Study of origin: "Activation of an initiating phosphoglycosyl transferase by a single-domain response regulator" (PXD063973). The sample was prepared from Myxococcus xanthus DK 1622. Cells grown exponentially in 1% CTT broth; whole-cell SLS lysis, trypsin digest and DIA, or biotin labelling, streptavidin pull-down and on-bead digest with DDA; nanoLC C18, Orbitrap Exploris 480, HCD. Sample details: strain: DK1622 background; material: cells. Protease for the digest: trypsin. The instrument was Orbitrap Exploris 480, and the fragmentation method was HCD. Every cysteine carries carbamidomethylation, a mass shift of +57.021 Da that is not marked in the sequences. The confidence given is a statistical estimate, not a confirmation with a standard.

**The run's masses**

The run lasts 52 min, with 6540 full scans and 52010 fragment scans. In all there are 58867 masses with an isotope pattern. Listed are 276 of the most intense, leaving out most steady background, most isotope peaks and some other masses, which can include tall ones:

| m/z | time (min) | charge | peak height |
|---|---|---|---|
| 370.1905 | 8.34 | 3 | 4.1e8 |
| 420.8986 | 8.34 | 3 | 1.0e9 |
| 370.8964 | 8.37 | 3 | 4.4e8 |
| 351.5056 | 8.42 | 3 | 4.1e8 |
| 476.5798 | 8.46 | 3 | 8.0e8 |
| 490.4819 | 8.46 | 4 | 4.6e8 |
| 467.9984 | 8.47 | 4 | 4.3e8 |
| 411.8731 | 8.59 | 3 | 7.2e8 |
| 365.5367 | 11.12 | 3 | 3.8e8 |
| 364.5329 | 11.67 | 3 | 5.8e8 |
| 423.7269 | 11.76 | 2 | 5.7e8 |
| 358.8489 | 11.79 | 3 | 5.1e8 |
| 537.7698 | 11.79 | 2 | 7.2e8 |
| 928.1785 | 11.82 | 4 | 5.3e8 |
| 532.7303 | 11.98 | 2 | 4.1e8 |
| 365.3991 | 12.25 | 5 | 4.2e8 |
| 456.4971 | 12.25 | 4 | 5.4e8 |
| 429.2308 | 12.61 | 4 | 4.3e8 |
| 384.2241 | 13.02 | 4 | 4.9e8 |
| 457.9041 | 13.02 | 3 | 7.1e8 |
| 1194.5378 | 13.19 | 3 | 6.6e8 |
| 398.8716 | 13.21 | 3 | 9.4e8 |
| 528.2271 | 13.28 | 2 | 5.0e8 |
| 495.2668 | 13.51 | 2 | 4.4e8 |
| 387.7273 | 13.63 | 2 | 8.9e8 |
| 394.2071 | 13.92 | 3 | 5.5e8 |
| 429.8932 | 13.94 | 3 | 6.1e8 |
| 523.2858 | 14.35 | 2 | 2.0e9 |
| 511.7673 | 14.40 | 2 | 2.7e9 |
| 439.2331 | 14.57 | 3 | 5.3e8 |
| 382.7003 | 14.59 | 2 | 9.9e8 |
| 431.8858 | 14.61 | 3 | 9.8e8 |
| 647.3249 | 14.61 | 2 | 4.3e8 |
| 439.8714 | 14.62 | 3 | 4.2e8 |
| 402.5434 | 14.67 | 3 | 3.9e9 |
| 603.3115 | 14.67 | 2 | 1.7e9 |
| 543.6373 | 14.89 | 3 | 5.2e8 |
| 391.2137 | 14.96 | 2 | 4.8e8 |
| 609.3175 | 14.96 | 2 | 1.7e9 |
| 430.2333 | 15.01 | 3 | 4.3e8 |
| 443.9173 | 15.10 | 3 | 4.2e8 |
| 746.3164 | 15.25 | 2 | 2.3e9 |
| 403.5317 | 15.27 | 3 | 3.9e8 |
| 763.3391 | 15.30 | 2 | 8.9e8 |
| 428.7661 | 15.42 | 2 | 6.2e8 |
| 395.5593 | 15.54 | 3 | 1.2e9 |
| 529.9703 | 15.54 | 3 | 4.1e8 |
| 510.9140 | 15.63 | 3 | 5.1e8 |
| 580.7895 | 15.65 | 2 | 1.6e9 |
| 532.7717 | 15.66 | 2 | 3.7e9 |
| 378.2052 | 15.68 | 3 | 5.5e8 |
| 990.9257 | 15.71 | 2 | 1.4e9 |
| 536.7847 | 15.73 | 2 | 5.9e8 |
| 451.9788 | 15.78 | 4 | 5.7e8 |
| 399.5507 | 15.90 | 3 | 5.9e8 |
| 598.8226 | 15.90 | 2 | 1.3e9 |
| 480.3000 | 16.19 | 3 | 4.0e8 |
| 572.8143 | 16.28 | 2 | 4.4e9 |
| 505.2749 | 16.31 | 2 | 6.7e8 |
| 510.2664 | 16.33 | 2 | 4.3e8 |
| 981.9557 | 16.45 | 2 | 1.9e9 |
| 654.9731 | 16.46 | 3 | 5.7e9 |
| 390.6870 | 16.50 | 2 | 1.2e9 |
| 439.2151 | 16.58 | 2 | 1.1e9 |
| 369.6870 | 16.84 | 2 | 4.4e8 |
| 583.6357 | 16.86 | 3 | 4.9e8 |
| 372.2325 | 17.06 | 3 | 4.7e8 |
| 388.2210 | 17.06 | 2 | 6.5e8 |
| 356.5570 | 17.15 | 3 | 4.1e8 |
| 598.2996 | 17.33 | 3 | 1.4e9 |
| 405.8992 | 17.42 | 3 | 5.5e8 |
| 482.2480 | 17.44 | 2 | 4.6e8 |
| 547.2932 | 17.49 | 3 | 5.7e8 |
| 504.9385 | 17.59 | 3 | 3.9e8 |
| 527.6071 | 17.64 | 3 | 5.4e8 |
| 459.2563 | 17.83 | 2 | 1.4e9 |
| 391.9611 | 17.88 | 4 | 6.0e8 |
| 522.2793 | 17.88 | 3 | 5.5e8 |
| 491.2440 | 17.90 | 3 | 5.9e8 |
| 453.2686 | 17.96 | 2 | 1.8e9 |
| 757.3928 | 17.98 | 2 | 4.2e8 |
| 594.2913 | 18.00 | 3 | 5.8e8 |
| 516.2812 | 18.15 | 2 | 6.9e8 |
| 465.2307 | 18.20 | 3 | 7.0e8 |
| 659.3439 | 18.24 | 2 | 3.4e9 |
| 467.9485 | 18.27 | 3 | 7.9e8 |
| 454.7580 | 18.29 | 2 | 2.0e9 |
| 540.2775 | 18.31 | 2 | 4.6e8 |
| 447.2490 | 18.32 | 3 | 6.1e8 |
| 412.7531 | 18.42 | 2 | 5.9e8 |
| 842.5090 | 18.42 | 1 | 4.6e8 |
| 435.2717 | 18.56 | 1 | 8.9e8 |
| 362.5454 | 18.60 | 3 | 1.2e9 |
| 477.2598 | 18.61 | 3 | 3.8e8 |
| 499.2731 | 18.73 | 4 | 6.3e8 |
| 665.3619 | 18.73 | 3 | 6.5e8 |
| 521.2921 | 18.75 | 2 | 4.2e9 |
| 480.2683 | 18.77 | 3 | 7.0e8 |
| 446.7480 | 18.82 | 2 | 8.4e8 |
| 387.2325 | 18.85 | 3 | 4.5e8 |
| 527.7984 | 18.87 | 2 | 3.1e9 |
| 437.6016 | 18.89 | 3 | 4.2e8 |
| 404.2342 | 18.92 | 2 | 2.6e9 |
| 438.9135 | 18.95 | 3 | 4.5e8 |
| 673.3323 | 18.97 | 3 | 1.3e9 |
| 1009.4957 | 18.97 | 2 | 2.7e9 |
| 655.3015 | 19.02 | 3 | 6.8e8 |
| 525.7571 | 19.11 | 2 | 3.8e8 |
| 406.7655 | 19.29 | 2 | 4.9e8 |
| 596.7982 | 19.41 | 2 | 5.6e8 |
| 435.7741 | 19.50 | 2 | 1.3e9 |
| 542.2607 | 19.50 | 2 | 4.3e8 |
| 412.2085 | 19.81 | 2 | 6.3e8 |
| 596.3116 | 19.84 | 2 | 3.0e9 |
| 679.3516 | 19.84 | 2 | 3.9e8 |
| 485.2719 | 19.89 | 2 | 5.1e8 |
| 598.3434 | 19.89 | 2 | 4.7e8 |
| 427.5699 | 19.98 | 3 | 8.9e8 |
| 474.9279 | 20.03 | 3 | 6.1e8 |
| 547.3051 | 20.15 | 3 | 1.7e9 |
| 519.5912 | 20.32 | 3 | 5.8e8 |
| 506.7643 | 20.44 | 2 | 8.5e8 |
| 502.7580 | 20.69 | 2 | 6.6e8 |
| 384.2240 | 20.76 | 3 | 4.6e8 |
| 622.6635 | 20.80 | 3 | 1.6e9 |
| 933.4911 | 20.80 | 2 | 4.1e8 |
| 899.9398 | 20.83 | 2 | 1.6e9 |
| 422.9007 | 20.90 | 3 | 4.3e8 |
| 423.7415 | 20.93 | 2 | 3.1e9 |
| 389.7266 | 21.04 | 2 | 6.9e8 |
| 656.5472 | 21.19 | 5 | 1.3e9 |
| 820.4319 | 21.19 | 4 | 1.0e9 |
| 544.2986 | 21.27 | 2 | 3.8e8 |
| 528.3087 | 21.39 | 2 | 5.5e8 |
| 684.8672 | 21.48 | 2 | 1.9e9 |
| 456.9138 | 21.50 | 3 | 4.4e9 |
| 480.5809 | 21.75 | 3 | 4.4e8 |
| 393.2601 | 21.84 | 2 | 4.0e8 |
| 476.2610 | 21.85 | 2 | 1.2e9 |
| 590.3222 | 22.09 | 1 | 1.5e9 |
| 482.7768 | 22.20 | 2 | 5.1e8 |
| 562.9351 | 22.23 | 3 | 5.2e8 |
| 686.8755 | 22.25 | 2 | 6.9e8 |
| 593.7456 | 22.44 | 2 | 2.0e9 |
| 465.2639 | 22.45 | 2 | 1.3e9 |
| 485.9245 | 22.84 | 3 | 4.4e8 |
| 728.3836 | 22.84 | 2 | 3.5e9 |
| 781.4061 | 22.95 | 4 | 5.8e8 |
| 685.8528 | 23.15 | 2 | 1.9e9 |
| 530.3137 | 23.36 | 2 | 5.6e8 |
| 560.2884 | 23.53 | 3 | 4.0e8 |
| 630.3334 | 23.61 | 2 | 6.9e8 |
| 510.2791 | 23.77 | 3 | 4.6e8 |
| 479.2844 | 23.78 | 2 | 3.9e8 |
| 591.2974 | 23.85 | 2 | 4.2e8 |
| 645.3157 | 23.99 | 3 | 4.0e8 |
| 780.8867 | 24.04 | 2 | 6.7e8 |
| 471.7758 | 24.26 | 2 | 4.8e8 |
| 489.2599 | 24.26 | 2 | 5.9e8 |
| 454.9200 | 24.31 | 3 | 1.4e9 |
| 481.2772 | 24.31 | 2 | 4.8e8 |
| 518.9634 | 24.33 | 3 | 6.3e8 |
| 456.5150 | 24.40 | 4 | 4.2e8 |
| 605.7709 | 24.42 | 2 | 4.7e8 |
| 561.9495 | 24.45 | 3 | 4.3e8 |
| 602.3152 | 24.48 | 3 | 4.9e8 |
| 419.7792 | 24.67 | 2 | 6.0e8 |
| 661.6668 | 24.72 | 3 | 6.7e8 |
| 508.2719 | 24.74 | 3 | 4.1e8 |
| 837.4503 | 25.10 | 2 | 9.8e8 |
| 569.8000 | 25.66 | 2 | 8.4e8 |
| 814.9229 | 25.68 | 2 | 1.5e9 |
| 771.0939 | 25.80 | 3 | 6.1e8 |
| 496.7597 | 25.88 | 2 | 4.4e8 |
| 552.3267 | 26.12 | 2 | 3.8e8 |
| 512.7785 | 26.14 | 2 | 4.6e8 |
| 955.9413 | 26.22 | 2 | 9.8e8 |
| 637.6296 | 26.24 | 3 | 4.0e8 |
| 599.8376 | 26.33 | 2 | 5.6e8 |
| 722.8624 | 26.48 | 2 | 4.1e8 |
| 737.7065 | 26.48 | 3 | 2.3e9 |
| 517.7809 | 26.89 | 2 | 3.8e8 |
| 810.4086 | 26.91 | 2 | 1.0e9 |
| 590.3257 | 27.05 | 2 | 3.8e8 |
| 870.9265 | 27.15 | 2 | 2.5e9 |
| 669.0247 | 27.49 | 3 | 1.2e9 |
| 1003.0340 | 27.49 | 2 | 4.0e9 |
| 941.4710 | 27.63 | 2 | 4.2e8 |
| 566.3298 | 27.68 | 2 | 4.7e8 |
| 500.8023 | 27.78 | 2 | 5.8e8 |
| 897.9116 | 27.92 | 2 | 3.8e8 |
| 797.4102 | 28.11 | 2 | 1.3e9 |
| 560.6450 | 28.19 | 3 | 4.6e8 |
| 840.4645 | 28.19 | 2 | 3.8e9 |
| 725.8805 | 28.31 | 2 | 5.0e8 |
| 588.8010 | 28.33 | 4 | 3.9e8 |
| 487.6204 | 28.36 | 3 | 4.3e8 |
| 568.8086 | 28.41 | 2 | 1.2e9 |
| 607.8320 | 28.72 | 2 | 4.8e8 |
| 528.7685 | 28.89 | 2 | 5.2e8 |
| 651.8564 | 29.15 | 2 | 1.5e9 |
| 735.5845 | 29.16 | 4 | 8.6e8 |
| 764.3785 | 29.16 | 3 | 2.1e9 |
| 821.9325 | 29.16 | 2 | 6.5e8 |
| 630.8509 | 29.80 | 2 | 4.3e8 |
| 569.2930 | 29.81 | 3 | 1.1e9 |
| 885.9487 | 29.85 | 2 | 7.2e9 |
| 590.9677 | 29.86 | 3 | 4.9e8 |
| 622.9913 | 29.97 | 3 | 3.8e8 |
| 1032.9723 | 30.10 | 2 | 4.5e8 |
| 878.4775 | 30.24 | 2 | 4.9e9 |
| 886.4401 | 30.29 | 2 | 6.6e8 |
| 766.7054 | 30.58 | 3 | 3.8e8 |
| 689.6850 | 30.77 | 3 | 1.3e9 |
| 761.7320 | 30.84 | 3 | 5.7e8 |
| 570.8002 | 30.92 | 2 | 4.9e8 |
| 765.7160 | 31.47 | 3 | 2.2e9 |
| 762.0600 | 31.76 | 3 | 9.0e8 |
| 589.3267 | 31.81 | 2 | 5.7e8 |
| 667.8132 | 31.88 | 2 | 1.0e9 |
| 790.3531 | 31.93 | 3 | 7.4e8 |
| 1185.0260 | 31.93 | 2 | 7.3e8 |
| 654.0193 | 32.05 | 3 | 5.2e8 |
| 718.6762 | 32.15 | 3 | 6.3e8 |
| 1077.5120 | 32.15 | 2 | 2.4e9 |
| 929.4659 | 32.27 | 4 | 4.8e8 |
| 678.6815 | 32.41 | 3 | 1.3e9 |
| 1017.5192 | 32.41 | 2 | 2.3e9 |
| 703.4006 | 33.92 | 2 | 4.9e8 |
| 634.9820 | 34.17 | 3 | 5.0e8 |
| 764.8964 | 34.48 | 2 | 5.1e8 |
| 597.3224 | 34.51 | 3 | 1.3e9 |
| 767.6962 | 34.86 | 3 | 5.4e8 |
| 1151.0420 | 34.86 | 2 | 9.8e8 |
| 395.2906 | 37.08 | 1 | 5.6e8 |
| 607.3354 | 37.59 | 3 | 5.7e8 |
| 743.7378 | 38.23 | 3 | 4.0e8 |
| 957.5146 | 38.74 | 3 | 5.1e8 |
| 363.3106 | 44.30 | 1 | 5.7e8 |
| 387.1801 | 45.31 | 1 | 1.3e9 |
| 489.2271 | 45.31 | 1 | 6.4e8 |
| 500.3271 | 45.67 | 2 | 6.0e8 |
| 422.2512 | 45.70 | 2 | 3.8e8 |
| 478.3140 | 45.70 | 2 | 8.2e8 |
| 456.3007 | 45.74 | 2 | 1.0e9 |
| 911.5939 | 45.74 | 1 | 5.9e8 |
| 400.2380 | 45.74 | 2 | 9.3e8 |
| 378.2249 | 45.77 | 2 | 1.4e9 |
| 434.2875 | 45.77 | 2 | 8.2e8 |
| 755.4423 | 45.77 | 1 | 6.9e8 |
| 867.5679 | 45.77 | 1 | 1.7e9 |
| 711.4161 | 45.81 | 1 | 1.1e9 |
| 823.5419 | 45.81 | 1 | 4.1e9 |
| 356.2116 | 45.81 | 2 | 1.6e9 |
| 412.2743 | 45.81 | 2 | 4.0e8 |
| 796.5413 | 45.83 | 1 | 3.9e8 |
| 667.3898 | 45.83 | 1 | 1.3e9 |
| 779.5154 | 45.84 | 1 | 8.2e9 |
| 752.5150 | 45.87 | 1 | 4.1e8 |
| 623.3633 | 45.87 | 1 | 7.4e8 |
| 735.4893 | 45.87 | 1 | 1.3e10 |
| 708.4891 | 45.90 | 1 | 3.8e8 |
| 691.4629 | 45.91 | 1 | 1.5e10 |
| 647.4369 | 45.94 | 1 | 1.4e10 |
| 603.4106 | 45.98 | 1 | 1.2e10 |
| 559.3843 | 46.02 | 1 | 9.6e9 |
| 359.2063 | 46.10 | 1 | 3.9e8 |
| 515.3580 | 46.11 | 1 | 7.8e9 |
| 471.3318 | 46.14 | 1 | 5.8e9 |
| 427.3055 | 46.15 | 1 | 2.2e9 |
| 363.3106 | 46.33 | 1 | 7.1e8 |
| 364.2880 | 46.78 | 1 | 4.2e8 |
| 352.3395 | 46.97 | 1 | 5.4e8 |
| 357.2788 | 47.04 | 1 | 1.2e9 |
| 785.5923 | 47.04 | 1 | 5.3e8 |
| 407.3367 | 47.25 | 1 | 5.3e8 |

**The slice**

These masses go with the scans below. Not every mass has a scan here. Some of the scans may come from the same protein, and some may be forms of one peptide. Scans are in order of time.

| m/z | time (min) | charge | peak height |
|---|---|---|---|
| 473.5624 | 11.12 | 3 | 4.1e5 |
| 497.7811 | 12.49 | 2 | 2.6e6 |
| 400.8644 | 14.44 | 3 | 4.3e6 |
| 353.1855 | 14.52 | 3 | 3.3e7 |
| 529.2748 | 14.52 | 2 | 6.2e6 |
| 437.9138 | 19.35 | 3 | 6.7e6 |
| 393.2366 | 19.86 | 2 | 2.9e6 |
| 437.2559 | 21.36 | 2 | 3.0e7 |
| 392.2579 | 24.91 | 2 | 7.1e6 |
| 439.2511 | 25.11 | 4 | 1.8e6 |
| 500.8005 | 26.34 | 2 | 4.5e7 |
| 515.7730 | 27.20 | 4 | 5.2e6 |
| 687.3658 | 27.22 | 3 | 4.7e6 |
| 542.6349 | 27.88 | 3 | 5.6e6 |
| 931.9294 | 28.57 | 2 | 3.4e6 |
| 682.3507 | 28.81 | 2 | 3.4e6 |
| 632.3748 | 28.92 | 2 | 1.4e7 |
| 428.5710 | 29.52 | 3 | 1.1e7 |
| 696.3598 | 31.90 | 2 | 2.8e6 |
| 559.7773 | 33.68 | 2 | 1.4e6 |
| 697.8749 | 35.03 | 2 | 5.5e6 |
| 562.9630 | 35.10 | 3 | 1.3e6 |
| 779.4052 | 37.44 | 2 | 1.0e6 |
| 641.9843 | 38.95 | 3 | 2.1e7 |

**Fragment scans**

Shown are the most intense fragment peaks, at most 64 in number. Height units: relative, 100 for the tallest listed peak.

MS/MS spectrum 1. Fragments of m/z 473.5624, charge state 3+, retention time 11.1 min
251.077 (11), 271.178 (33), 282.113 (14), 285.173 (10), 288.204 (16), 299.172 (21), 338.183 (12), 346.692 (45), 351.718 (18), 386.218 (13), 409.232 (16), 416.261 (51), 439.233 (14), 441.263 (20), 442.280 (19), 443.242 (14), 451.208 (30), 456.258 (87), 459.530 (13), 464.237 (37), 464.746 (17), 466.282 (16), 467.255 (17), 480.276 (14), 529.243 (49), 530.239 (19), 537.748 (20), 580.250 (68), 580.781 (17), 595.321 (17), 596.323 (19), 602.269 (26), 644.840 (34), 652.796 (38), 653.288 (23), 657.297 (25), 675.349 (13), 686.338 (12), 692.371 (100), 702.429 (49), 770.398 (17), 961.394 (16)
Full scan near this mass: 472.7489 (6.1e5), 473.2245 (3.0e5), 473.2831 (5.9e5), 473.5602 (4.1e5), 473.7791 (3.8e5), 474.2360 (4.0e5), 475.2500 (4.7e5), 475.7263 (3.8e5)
Peak assignments:
692.371 y5+
580.250 b5+
346.692 y5++
451.208 b4+
595.321 y4+
466.282 y3+
282.113 b5-NH3++
675.349 y5-NH3+
338.183 y2+
Ranking: {"HANQEFPEKYR": "90%"}
Protein: Tetratricopeptide repeat protein (MXAN_2541, Q1D9B3)

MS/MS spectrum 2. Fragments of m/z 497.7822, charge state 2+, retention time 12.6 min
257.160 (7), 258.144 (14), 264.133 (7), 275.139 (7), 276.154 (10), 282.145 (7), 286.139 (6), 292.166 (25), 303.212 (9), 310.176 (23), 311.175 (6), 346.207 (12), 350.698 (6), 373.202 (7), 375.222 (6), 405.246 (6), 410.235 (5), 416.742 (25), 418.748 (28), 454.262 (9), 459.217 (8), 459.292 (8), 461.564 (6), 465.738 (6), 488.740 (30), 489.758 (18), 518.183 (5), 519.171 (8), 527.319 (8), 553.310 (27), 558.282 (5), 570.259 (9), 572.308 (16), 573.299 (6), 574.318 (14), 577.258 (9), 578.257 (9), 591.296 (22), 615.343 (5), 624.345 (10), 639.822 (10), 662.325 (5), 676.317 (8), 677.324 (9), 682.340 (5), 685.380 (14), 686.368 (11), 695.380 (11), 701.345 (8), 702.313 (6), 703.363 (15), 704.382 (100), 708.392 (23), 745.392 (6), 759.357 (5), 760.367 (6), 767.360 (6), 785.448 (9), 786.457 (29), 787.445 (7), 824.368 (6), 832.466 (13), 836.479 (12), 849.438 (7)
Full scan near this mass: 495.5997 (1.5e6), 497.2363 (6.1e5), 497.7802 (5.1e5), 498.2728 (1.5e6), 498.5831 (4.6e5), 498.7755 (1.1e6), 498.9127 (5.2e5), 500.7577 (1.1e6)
Peak assignments: none made
Ranking: not identified

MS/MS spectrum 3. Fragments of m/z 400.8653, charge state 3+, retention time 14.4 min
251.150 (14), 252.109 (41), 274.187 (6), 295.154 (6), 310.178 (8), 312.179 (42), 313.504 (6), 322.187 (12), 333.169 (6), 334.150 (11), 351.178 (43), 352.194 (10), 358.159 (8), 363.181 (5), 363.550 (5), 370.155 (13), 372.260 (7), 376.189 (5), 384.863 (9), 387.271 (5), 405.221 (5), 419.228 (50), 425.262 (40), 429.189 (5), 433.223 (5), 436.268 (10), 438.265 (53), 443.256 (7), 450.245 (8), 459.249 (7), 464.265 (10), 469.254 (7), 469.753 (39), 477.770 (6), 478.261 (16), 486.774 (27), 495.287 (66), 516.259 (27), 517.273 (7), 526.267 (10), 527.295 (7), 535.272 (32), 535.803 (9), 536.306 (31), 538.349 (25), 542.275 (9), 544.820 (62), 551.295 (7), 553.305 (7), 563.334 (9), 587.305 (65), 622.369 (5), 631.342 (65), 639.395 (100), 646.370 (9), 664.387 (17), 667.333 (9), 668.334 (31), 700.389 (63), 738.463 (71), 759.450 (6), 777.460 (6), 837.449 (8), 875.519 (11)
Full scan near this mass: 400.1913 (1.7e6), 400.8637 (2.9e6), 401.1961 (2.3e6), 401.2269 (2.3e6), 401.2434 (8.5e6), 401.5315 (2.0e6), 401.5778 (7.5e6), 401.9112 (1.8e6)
Peak assignments:
587.305 y5+
700.389 y6+
419.228 y7++
469.753 y8++
535.272 y9++
370.155 MTH internal
322.187 y2+
526.267 y9-H2O++
837.449 y7+
459.249 y3+
313.504 y8+++
Ranking: {"MMTHLAGHFR": "99%"}
Protein: Acetyltransferase, GNAT family (MXAN_1079, Q1DDD4)
Another precursor seems to contribute: IVNHVTLIHR/3 at m/z 401.24, with y2+ 312.179, y3+ 425.262, b4+ 464.265, y4+ 538.349, b5+ 563.334, y5+ 639.395, y6+ 738.463, b7+ 777.460, y7+ 875.519

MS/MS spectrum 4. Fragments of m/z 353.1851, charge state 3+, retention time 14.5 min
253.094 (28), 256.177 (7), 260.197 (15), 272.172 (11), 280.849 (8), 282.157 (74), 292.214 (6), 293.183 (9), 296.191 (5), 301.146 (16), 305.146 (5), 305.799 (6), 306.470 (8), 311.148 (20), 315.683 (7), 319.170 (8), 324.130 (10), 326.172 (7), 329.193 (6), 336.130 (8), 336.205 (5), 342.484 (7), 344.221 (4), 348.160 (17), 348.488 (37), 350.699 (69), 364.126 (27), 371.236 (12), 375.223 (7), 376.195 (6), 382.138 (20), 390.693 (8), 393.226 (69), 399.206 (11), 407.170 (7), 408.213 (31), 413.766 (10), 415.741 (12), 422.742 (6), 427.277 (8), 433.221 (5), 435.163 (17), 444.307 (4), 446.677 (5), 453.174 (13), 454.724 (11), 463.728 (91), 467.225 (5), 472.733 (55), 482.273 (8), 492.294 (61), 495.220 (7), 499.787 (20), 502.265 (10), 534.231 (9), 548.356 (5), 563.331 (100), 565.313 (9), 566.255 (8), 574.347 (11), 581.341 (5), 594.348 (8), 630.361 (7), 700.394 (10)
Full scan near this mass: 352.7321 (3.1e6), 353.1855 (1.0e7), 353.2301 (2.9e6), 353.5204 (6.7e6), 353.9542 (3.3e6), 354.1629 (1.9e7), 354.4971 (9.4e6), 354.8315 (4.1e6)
Peak assignments:
563.331 y5+
463.728 y8-H2O++
350.699 y6++
393.226 y3+
492.294 y4+
472.733 y8++
408.213 y7++
253.094 DH internal
364.126 EDH-H2O internal
382.138 EDH internal
453.174 EDHA internal
399.206 y7-H2O++
700.394 y6+
324.130 DHA internal
566.255 b5+
495.220 b4+
376.195 y3-NH3+
467.225 a4+
Ranking: {"LEDHAVFAR": "99%"}
Protein: Acetyltransferase, GNAT family (MXAN_1079, Q1DDD4)

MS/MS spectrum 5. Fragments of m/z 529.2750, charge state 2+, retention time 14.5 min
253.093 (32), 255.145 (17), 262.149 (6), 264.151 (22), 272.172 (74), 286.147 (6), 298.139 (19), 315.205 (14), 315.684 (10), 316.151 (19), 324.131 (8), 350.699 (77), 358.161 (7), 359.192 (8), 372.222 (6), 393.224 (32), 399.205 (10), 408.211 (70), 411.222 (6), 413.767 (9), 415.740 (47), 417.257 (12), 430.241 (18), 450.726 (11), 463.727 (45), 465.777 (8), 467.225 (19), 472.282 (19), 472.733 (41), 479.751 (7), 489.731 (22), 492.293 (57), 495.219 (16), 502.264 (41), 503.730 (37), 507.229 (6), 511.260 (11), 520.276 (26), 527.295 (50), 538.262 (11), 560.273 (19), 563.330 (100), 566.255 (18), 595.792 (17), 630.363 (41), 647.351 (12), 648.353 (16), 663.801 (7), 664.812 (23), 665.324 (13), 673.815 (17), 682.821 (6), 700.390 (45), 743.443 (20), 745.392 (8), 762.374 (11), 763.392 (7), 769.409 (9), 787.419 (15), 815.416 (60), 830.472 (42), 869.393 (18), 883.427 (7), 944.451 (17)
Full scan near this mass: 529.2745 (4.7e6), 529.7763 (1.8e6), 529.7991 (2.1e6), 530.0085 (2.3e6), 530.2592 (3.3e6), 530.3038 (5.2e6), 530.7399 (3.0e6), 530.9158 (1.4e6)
The same neutral mass as scan 4, in a different charge state and at about the same time. Recurring here: scan 4's b5+, y3+, y4+, y5+, y6+, y6++, y7++ and y8++.
Peak assignments:
563.330 y5+
350.699 y6++
408.211 y7++
815.416 y7+
492.293 y4+
463.727 y8-H2O++
700.390 y6+
472.733 y8++
393.224 y3+
253.093 DH internal
467.225 a4+
566.255 b5+
944.451 y8+
495.219 b4+
665.324 b6+
538.262 a5+
399.205 y7-H2O++
324.131 DHA internal
883.427 b8+
358.161 b3+
Ranking: {"LEDHAVFAR": "99%"}
Protein: Acetyltransferase, GNAT family (MXAN_1079, Q1DDD4)
Another precursor seems to contribute: DLSLKTEPR/2 at m/z 529.80, with y2+ 272.172, b3+ 316.151, y4+ 502.264, y6+ 743.443, b7+ 787.419, y7+ 830.472

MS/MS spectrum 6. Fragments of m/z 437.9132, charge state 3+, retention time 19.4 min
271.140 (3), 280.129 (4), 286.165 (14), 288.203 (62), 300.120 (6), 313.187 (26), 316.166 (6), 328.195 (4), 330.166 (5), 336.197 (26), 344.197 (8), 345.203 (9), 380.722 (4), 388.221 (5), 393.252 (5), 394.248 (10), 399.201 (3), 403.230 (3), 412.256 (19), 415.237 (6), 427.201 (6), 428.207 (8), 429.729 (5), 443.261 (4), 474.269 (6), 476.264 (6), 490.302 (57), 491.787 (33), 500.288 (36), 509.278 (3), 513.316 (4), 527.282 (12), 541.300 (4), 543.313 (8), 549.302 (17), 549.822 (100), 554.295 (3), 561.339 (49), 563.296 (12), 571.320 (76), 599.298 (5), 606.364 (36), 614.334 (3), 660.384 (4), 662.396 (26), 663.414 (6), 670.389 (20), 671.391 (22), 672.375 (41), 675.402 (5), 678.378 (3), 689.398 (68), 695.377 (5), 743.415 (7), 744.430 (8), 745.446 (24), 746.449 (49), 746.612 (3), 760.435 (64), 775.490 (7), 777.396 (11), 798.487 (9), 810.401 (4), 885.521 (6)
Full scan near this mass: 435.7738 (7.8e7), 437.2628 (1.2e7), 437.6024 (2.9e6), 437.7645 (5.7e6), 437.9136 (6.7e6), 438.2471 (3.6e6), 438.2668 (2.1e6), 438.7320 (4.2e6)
Peak assignments:
571.320 y5+
288.203 y2+
491.787 y9++
670.389 y6+
412.256 PSKV internal
549.302 y10++
286.165 y5++
798.487 y7+
474.269 y4+
885.521 y8+
300.120 DPS internal
330.166 b3+
328.195 y9+++
443.261 y8++
403.230 y3+
554.295 y5-NH3+
Ranking: {"TLDPSKVPADLR": "99%"}
Protein: Gamma-butyrobetaine hydroxylase-like N-terminal domain-containing protein (MXAN_2060, Q1DAN4)
Another precursor seems to contribute: LAQAPFVK/2 at m/z 437.26, with b3+ 313.187, y3+ 393.252, y4+ 490.302, y5+ 561.339, y6+ 689.398, y7+ 760.435

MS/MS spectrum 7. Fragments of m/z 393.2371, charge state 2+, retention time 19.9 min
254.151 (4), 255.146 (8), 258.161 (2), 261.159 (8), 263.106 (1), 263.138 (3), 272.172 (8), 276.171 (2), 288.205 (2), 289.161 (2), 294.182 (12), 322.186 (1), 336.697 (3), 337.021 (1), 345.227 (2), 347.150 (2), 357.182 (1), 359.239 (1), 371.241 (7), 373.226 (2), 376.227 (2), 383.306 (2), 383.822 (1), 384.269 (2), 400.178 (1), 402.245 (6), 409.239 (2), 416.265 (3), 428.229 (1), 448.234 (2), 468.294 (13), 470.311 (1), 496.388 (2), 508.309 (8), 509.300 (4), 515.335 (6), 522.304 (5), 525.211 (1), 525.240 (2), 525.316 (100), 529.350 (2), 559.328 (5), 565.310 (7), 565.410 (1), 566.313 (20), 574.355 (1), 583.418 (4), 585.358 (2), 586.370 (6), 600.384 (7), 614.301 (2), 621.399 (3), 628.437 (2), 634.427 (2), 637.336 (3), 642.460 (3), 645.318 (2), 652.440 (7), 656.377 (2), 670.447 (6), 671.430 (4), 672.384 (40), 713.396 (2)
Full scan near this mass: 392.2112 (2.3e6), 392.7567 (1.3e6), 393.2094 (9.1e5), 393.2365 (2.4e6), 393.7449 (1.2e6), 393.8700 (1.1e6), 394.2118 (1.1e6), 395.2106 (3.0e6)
Peak assignments: none made
Ranking: no reliable match

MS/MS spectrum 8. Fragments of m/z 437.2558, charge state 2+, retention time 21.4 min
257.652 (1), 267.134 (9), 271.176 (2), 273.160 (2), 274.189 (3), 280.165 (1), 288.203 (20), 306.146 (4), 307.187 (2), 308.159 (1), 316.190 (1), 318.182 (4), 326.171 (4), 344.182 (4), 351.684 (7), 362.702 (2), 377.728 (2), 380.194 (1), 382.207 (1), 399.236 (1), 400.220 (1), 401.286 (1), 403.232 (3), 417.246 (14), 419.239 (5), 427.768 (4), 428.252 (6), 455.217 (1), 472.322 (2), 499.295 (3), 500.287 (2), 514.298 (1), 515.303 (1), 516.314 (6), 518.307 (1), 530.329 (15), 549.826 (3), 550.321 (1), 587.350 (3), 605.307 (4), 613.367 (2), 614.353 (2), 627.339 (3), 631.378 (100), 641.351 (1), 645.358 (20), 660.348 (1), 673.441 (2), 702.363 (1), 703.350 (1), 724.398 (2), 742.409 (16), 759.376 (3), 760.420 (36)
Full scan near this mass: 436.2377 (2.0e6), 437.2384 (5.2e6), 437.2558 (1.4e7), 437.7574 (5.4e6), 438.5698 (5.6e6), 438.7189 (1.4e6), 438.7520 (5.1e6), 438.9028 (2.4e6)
Peak assignments:
631.378 y5+
760.420 y6+
288.203 y2+
742.409 y6-H2O+
530.329 y4+
417.246 y3+
428.252 precursor-H2O++
344.182 b3+
326.171 b3-H2O+
271.176 y2-NH3+
613.367 y5-H2O+
307.187 y5-H2O++
614.353 y5-NH3+
400.220 y3-NH3+
316.190 y5++
399.236 y3-H2O+
Ranking: {"LETLELR": "99%"}
Protein: Acetyltransferase, GNAT family (MXAN_1079, Q1DDD4)

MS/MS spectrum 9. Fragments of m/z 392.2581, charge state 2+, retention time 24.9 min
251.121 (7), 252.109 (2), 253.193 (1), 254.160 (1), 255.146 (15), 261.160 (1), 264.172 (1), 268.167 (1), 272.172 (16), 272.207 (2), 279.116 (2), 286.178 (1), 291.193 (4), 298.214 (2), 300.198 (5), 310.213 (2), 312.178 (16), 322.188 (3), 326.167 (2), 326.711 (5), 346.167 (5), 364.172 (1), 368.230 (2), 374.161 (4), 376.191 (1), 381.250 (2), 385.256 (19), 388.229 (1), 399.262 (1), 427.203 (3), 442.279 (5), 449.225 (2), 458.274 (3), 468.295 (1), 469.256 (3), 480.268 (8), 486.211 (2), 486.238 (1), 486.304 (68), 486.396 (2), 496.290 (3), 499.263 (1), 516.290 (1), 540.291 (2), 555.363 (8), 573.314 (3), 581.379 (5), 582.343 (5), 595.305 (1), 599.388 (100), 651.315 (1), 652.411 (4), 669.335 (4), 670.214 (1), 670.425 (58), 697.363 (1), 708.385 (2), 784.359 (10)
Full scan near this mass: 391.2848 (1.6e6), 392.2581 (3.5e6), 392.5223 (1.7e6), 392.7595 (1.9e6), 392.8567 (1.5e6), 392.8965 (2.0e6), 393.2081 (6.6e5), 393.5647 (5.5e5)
Peak assignments:
599.388 y5+
486.304 y4+
670.425 y6+
385.256 y3+
272.172 y2+
255.146 y2-NH3+
326.711 y6-H2O++
300.198 y5++
581.379 y5-H2O+
652.411 y6-H2O+
291.193 y5-H2O++
381.250 b4-H2O+
298.214 b3+
368.230 y3-NH3+
254.160 y2-H2O+
286.178 ALT internal
468.295 y4-H2O+
399.262 b4+
268.167 ALT-H2O internal
Ranking: {"LALTIPR": "99%"}
Protein: Tetratricopeptide repeat protein (MXAN_2541, Q1D9B3)
Another precursor seems to contribute: MFLDELDHR/3 at m/z 392.52, with b2+ 279.116, y2+ 312.178, y3+ 427.203, y4+ 540.291, y5+ 669.335, y6+ 784.359

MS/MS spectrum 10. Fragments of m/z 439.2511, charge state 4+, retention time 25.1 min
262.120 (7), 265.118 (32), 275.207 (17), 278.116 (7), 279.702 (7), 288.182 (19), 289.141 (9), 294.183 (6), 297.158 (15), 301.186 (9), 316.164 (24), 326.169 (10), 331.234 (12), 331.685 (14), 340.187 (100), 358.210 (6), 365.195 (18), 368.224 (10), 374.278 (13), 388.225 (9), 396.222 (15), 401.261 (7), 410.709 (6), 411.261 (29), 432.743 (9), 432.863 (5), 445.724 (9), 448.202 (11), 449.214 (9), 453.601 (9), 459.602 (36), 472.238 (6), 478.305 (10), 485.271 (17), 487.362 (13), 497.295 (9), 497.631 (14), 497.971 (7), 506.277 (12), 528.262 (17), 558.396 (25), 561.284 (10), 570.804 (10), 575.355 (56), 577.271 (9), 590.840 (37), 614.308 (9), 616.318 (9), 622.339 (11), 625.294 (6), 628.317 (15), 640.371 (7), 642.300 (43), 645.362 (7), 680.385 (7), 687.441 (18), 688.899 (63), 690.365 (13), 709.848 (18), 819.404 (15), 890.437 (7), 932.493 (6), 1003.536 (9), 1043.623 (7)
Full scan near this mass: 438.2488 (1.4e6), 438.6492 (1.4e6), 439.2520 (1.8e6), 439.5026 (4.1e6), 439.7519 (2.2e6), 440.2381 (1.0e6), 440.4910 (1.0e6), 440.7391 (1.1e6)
Peak assignments:
688.899 y12++
590.840 y10++
459.602 y12+++
265.118 b2+
558.396 y5+
687.441 y6+
275.207 y2+
497.631 y13+++ isotope
487.362 y4+
374.278 y3+
577.271 PVHDQ internal
497.295 y13+++
449.214 PVHD internal
680.385 y12-NH3++
1043.623 y9+
640.371 y11++
279.702 y5++
Ranking: {"TYLPVHDQLEALVKK": "99%"}
Protein: Tetratricopeptide repeat protein (MXAN_2541, Q1D9B3)

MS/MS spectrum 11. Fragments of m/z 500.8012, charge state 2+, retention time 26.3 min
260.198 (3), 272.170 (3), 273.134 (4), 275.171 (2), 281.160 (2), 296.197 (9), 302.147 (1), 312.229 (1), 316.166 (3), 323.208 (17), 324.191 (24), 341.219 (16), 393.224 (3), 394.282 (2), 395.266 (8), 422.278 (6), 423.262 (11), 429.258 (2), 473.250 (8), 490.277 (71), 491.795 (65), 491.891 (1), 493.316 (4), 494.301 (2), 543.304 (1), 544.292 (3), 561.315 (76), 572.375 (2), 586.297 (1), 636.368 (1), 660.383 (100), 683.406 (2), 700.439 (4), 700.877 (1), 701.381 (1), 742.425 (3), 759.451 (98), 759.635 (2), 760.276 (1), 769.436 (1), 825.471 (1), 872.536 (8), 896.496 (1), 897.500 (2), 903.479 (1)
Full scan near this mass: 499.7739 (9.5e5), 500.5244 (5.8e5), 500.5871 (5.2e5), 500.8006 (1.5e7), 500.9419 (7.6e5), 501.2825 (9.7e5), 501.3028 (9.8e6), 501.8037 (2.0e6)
Peak assignments:
660.383 y6+
759.451 y7+
561.315 y5+
490.277 y4+
491.795 precursor-H2O++
324.191 b3-NH3+
323.208 b3-H2O+
341.219 b3+
423.262 b4-NH3+
473.250 y4-NH3+
872.536 y8+
422.278 b4-H2O+
493.316 b5-H2O+
544.292 y5-NH3+
742.425 y7-NH3+
393.224 y3+
316.166 APF internal
281.160 y5++
494.301 b5-NH3+
312.229 LVV internal
Ranking: {"QLVVAPFAR": "99%"}
Protein: Acetyltransferase, GNAT family (MXAN_1079, Q1DDD4)

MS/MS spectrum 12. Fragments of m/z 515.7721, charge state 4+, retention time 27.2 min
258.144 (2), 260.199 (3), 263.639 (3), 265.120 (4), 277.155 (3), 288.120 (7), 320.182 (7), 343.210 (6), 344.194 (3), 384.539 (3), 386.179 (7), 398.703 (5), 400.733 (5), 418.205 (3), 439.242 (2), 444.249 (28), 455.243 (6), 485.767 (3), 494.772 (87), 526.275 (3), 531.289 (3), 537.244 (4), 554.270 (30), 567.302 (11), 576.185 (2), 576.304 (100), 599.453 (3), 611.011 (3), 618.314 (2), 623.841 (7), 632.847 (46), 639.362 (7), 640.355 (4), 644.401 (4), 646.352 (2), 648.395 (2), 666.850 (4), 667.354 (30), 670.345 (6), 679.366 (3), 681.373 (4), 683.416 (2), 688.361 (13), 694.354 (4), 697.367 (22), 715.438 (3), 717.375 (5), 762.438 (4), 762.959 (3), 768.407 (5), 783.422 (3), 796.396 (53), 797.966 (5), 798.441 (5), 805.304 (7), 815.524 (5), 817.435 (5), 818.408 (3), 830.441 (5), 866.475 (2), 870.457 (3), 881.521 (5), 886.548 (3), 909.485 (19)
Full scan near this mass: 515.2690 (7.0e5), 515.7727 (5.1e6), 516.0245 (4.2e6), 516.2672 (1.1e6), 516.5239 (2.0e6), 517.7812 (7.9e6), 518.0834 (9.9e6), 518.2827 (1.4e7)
Peak assignments:
576.304 y10++
494.772 y9++
796.396 b7+
632.847 y11++
667.354 b6+
554.270 b5+
444.249 y8++
697.367 y12++
909.485 b8+
688.361 y12-H2O++
567.302 y10-H2O++
639.362 a6+
386.179 b3+
623.841 y11-H2O++
670.345 y6-NH3+
343.210 y3+
455.243 b8++
400.733 y7++
768.407 a7+
398.703 b7++
537.244 b5-NH3+
265.120 YT internal
611.011 y16+++
485.767 y9-H2O++
277.155 LY internal
526.275 a5+
344.194 y6++
870.457 y8-NH3+
384.539 y10+++
258.144 SLG internal
439.242 NRPA internal
Ranking: {"DNRPALELYTSLGMRPAR": "99%"}
Protein: Acetyltransferase, GNAT family (MXAN_1079, Q1DDD4)

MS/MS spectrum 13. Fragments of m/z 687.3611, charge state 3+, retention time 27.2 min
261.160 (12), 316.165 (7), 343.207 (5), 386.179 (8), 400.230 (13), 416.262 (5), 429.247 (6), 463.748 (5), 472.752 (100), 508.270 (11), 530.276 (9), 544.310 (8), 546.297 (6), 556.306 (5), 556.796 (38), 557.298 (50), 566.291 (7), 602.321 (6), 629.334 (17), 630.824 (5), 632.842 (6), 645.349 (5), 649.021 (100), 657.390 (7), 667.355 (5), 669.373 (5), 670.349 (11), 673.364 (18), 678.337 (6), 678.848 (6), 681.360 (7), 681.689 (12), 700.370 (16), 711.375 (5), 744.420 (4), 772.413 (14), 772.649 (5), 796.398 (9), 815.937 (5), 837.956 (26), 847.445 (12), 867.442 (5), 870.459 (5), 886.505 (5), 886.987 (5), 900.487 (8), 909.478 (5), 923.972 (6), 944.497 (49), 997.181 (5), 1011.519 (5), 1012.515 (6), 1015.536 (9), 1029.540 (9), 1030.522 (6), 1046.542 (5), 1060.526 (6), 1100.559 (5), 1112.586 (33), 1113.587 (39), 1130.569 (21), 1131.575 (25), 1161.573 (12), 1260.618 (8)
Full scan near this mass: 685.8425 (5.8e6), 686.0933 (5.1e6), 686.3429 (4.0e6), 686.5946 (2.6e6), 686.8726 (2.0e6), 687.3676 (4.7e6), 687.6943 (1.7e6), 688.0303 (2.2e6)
The same neutral mass as scan 12, in a different charge state and at about the same time. Shared peaks include scan 12's b3+, b6+, b7+, b8+, y3+ and y11++.
Peak assignments:
649.021 y17+++
837.956 y15++
681.689 precursor-NH3+++
670.349 y6-NH3+
796.398 b7+
1260.618 b11+
386.179 b3+
681.360 precursor-H2O+++
632.842 y11++
678.848 b12-NH3++
343.207 y3+
667.355 b6+
909.478 b8+
870.459 y8-NH3+
630.824 b11++
Ranking: {"DNRPALELYTSLGMRPAR": "90%"}
Protein: Acetyltransferase, GNAT family (MXAN_1079, Q1DDD4)
Another precursor seems to contribute: FIPAPFATQPGAR/2 at m/z 686.87, with b2+ 261.160, y4+ 400.230, b4+ 429.247, y6+ 629.334, y8+ 847.445, y9+ 944.497, y10+ 1015.536, y11+ 1112.586

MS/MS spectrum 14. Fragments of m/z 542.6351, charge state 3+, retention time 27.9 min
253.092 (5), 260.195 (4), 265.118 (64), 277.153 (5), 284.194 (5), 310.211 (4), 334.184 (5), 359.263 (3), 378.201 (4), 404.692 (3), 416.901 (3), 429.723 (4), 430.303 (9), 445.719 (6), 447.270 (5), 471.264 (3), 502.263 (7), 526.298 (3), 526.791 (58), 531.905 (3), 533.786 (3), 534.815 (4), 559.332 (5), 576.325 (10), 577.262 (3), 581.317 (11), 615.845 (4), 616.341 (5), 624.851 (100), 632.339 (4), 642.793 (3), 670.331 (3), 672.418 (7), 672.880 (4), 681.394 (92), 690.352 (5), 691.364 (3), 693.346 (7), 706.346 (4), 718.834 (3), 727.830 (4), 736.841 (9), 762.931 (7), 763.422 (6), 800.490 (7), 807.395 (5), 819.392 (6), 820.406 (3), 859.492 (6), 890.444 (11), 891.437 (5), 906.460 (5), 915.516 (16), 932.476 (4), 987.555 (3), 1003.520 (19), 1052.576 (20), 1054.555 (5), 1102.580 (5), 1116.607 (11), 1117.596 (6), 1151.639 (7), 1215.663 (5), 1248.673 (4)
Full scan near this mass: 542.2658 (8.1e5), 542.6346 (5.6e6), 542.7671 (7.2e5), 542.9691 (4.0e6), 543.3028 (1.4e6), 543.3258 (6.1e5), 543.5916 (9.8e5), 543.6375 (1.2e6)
Relative to scan 10, this peptide measures about 128.09 Da lighter. Recurring here: scan 10's b2+. Moved by the same mass, divided by the ion's charge: scan 10's y4+ to 359.263 (y3+ here), y5+ to 430.303 (y4+ here), y9+ to 915.516 (y8+ here), y10++ to 526.791 (y9++ here), y11++ to 576.325 (y10++ here).
Peak assignments:
624.851 y11++
681.394 y12++
265.118 b2+
526.791 y9++
1052.576 y9+
915.516 y8+
576.325 y10++
430.303 y4+
1151.639 y10+
762.931 y13++
800.490 y7+
277.153 YL internal
616.341 y11-NH3++
253.092 HD internal
447.270 LPVH internal
615.845 y11-H2O++
378.201 b3+
310.211 LPV internal
672.880 y12-NH3++
359.263 y3+
416.901 y11+++
Ranking: {"TYLPVHDQLEALVK": "99%"}
Protein: Tetratricopeptide repeat protein (MXAN_2541, Q1D9B3)

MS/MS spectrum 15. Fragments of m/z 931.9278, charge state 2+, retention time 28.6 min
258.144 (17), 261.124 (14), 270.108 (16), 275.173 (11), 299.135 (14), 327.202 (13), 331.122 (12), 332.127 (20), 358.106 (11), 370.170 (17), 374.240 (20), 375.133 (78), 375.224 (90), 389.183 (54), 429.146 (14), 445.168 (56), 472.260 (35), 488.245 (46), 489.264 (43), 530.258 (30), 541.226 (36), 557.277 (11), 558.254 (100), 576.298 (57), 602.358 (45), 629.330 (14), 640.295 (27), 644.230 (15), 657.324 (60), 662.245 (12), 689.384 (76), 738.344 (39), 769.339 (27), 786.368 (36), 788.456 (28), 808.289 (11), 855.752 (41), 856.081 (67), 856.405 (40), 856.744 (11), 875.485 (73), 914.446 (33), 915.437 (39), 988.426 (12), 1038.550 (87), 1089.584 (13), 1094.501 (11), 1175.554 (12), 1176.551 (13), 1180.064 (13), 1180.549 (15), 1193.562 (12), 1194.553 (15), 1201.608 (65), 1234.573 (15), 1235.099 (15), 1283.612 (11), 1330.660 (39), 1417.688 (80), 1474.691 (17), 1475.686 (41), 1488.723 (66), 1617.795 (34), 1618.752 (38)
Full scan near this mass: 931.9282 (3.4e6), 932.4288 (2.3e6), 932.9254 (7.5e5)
Peak assignments:
1038.550 y9+
1417.688 y12+
375.133 b3+
689.384 y6+
875.485 y8+
1488.723 y13+
1201.608 y10+
657.324 y11-NH3++
576.298 y5+
489.264 y4+
1330.660 y11+
788.456 y7+
374.240 y3+
332.127 MEA internal
258.144 y2-NH3+
644.230 b6-H2O+
429.146 b4-NH3+
662.245 b6+
808.289 b7-NH3+
275.173 y2+
358.106 b3-NH3+
Ranking: {"NMEASEYYSVLSDVQK": "99%"}
Protein: Tetratricopeptide repeat protein (MXAN_2541, Q1D9B3)

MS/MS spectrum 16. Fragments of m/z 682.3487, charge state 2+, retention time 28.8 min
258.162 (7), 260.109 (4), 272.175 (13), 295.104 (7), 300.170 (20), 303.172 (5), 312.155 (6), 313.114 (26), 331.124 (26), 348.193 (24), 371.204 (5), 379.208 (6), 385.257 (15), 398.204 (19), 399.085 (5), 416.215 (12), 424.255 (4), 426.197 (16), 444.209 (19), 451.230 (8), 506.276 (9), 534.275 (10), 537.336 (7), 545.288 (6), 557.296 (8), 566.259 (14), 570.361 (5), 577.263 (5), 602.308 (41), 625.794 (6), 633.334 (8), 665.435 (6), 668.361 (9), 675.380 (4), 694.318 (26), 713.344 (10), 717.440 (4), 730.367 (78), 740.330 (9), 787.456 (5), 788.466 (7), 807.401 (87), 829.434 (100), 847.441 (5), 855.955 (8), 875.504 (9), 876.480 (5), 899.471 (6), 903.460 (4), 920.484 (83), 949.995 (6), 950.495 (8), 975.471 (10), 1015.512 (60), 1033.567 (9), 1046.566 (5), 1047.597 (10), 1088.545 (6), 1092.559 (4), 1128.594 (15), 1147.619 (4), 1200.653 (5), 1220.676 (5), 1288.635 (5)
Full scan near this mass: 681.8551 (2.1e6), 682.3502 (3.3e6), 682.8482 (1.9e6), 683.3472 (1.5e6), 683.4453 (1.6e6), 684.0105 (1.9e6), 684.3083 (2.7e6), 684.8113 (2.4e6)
Peak assignments:
807.401 y6+
920.484 y7+
694.318 y5+
331.124 b3+
313.114 b3-H2O+
444.209 b4+
426.197 b4-H2O+
566.259 y4+
416.215 a4+
1033.567 y8+
451.230 y3+
557.296 b5+
903.460 y7-NH3+
1147.619 y9+
Ranking: {"ESNIILQDFER": "99%"}
Protein: Tetratricopeptide repeat protein (MXAN_2541, Q1D9B3)

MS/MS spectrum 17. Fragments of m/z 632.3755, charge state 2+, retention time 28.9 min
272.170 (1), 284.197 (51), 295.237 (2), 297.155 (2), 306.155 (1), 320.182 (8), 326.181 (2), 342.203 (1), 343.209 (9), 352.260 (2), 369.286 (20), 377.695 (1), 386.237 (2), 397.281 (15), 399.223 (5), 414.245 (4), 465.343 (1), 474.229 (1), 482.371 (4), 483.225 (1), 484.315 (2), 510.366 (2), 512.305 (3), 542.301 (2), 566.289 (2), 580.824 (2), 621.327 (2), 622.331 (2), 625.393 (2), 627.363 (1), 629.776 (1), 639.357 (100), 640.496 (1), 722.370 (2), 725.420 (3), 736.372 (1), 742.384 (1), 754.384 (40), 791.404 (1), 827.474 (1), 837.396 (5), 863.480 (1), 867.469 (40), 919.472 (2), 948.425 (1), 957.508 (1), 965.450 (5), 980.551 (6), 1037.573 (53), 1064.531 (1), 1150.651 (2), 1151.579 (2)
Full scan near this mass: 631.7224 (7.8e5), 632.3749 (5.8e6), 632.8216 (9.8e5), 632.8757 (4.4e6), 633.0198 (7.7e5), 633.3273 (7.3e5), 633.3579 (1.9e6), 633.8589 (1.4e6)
Peak assignments:
639.357 y6+
1037.573 y10+
284.197 b3+
754.384 y7+
867.469 y8+
369.286 a4+
397.281 b4+
343.209 y3+
320.182 y6++
980.551 y9+
399.223 GLID internal
414.245 y4+
482.371 a5+
1150.651 y11+
622.331 y6-NH3+
326.181 y3-NH3+
625.393 b6+
542.301 y5+
510.366 b5+
297.155 PQA internal
377.695 y7++
736.372 y7-H2O+
342.203 LID internal
Ranking: {"LLGLIDPQAPAR": "99%"}
Protein: Acetyltransferase, GNAT family (MXAN_1079, Q1DDD4)

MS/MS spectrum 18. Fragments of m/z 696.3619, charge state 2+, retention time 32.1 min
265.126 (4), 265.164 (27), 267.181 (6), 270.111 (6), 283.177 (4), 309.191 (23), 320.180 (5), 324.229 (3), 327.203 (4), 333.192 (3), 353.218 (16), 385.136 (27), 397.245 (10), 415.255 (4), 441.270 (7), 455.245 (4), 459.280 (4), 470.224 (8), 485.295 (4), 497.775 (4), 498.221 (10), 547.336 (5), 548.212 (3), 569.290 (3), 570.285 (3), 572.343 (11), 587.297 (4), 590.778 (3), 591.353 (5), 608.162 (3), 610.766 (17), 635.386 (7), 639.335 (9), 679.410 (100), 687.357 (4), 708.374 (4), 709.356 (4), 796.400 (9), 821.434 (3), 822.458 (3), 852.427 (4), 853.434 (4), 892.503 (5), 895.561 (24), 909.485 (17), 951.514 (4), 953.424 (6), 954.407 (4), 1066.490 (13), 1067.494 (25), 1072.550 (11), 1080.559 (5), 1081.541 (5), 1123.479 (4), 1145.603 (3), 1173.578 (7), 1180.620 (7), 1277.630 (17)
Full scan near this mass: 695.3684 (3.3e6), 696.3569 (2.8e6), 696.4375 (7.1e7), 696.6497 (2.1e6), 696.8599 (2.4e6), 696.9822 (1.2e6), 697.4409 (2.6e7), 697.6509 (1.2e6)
Peak assignments:
909.485 b8+
1072.550 b9+
796.400 b7+
320.180 y3+
587.297 b10++
455.245 b8++
687.357 precursor-H2O++
Ranking: {"DNRPALELYTSL": "35%", "DNRAPLELYTSL": "10%", "other": "55%"}
The peaks leave doubt about the order of one residue pair.
Protein: Acetyltransferase, GNAT family (MXAN_1079, Q1DDD4), if the peptide is right

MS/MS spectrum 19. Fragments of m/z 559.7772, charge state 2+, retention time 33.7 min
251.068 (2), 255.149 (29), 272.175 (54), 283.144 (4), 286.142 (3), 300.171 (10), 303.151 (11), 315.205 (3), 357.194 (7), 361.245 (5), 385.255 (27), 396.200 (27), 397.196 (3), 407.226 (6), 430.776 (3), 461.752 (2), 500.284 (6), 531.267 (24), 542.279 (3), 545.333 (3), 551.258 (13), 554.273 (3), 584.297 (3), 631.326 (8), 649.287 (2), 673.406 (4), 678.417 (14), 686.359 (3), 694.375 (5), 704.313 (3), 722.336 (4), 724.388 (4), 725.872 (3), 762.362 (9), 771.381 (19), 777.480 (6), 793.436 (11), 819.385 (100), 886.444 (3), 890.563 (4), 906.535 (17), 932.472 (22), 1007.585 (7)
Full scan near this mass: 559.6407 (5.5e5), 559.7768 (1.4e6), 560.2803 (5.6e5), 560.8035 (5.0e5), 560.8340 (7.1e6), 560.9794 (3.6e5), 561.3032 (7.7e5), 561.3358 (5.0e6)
Peak assignments:
819.385 y7+
272.175 y2+
255.149 y2-NH3+
385.255 y3+
932.472 y8+
551.258 precursor-NH3++
300.171 b2+
762.362 y6+
631.326 y5+
357.194 b3+
500.284 y4+
Ranking: {"WLGMMDLRP": "99%"}
Protein: Acetyltransferase, GNAT family (MXAN_1079, Q1DDD4)

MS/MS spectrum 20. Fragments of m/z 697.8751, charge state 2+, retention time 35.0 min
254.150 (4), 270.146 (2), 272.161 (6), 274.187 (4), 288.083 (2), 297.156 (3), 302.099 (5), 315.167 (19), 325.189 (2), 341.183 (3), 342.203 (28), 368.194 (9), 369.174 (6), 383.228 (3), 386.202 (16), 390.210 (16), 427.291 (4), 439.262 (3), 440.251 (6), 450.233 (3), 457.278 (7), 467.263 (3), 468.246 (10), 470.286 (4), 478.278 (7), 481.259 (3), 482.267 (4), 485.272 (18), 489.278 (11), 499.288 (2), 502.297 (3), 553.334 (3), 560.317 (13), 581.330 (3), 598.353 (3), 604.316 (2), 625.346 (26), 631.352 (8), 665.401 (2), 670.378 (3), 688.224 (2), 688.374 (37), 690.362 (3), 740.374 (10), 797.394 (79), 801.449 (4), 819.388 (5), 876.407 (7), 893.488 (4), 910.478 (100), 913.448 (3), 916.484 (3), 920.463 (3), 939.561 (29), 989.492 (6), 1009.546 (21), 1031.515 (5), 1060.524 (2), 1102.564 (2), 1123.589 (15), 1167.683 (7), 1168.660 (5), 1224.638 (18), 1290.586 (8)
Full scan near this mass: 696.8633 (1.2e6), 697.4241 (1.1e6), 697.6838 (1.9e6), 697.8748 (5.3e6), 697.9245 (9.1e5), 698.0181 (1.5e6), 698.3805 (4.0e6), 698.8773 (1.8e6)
Peak assignments:
910.478 y8+
797.394 y7+
625.346 y5+
1009.546 y9+
315.167 VTN internal
485.272 b5+
1224.638 y11+
386.202 b4+
1123.589 y10+
740.374 y6+
468.246 b5-NH3+
368.194 b4-H2O+
457.278 a5+
478.278 y4+
272.161 b3+
369.174 b4-NH3+
274.187 y2+
254.150 b3-H2O+
467.263 b5-H2O+
297.156 VTN-H2O internal
581.330 b6-NH3+
598.353 b6+
Ranking: {"AVTNVLGDFGFVR": "99%"}
Protein: Acetyltransferase, GNAT family (MXAN_1079, Q1DDD4)

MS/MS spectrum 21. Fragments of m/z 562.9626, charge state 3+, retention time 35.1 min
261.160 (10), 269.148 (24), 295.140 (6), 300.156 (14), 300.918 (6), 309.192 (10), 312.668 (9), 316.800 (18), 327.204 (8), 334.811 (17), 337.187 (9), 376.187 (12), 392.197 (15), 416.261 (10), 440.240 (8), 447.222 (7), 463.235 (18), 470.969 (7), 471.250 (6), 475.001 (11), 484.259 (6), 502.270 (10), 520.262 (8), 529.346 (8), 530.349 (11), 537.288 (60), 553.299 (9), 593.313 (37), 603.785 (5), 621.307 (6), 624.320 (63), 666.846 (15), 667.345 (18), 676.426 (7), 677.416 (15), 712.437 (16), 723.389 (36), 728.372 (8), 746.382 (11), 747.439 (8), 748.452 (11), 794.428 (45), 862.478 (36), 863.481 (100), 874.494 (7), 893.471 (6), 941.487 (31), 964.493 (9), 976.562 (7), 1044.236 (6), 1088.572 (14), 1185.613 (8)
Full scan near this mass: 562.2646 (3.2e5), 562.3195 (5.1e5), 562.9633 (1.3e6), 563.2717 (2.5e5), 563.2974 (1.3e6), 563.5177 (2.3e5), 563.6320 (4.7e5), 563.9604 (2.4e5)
Peak assignments:
624.320 y6+
537.288 y5+
794.428 y8+
593.313 y11++
723.389 y7+
941.487 y9+
269.148 y5++
463.235 PFFA internal
667.345 y12++ isotope
392.197 FPF internal
666.846 y12++
1088.572 y10+
746.382 b7+
261.160 LF internal
502.270 b5+
312.668 y6++
964.493 b9+
337.187 b4-H2O+
520.262 y5-NH3+
1185.613 y11+
440.240 y4+
728.372 b7-H2O+
471.250 y9++
484.259 b5-H2O+
Ranking: {"GPSLFPFFAVSPGHAR": "99%"}
Protein: Acetyltransferase, GNAT family (MXAN_1079, Q1DDD4)

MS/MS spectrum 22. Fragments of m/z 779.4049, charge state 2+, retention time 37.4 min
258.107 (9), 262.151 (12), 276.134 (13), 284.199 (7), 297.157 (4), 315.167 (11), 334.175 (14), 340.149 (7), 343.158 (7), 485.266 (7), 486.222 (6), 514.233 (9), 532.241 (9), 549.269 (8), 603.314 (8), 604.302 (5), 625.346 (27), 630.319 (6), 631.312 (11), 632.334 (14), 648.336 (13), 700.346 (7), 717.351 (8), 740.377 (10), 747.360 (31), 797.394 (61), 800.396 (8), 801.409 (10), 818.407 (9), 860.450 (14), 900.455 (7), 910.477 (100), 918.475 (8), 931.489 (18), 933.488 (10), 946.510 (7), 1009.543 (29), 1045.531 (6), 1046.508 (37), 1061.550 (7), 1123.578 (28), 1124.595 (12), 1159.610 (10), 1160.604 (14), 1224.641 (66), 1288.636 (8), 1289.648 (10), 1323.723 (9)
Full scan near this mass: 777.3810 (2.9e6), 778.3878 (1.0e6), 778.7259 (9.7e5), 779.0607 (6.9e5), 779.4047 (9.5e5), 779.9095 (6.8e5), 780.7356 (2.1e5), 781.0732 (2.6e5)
Compared with scan 20, this peptide measures about 163.06 Da heavier. Shared peaks include that scan's y5+, y6+, y7+, y8+, y9+, y10+ and y11+. Moved by the same mass: that scan's b4+ to 549.269 (b5+ here), b5+ to 648.336 (b6+ here).
Peak assignments:
910.477 y8+
1224.641 y11+
797.394 y7+
1009.543 y9+
1123.578 y10+
625.346 y5+
334.175 b3+
648.336 b6+
631.312 b6-NH3+
315.167 VTN internal
740.377 y6+
801.409 b8-NH3+
1323.723 y12+
532.241 b5-NH3+
549.269 b5+
630.319 b6-H2O+
604.302 y11-NH3++
297.157 VTN-H2O internal
Ranking: {"YAVTNVLGDFGFVR": "99%"}
Protein: Acetyltransferase, GNAT family (MXAN_1079, Q1DDD4)

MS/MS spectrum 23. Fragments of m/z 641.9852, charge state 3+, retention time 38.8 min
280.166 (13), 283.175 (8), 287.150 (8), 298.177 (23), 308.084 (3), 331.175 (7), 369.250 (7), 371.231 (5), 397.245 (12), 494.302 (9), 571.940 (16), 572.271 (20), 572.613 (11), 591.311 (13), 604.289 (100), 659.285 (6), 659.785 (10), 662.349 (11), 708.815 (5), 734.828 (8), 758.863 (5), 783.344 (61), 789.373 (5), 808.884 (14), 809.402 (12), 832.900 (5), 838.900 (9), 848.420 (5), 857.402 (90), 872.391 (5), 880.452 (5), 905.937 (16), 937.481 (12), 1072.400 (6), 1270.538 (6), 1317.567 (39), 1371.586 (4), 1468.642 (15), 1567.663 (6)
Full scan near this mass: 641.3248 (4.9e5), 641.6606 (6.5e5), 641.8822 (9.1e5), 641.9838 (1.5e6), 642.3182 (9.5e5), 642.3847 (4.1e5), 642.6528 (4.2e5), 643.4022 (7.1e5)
Peak assignments: none made
Ranking: unknown

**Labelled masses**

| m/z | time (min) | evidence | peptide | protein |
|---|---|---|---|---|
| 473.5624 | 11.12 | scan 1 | HANQEFPEKYR | Tetratricopeptide repeat protein (Q1D9B3) |
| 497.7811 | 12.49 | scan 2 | unknown | - |
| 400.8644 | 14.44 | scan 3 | MMTHLAGHFR | Acetyltransferase, GNAT family (Q1DDD4) |
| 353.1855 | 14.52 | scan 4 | LEDHAVFAR | Acetyltransferase, GNAT family (Q1DDD4) |
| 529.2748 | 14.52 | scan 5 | LEDHAVFAR | Acetyltransferase, GNAT family (Q1DDD4) |
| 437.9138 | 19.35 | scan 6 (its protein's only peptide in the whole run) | TLDPSKVPADLR | Gamma-butyrobetaine hydroxylase-like N-terminal domain-containing protein (Q1DAN4) (rests on one peptide) |
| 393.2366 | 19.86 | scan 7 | unknown | - |
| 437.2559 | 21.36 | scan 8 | LETLELR | Acetyltransferase, GNAT family (Q1DDD4) |
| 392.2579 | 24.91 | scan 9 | LALTIPR | Tetratricopeptide repeat protein (Q1D9B3) |
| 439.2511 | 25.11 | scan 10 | TYLPVHDQLEALVKK | Tetratricopeptide repeat protein (Q1D9B3) |
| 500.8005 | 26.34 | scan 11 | QLVVAPFAR | Acetyltransferase, GNAT family (Q1DDD4) |
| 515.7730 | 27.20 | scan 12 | DNRPALELYTSLGMRPAR | Acetyltransferase, GNAT family (Q1DDD4) |
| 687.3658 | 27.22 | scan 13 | DNRPALELYTSLGMRPAR | Acetyltransferase, GNAT family (Q1DDD4) |
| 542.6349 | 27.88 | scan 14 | TYLPVHDQLEALVK | Tetratricopeptide repeat protein (Q1D9B3) |
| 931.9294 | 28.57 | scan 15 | NMEASEYYSVLSDVQK | Tetratricopeptide repeat protein (Q1D9B3) |
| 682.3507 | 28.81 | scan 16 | ESNIILQDFER | Tetratricopeptide repeat protein (Q1D9B3) |
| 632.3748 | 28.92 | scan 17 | LLGLIDPQAPAR | Acetyltransferase, GNAT family (Q1DDD4) |
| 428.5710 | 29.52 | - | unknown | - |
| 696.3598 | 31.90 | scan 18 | DNRPALELYTSL (only a guess) | Acetyltransferase, GNAT family (Q1DDD4), if the peptide is right |
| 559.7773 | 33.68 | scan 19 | WLGMMDLRP | Acetyltransferase, GNAT family (Q1DDD4) |
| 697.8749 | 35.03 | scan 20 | AVTNVLGDFGFVR | Acetyltransferase, GNAT family (Q1DDD4) |
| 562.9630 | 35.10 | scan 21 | GPSLFPFFAVSPGHAR | Acetyltransferase, GNAT family (Q1DDD4) |
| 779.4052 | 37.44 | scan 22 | YAVTNVLGDFGFVR | Acetyltransferase, GNAT family (Q1DDD4) |
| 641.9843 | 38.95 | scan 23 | unknown | - |

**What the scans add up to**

- Scans 1, 9, 10, 14, 15 and 16: 6 peptides of Tetratricopeptide repeat protein (MXAN_2541, Q1D9B3). These scans cover residues 242-252, 289-295 and 452-493 of its 673 residues.
- Scans 3, 4, 5, 8, 11, 12, 13, 17, 19, 20, 21 and 22: 10 peptides of Acetyltransferase, GNAT family (MXAN_1079, Q1DDD4). These scans cover residues 15-23, 60-82, 90-99, 113-130, 187-198, 200-224 and 264-270 of its 278 residues. Scan 18 may belong here too.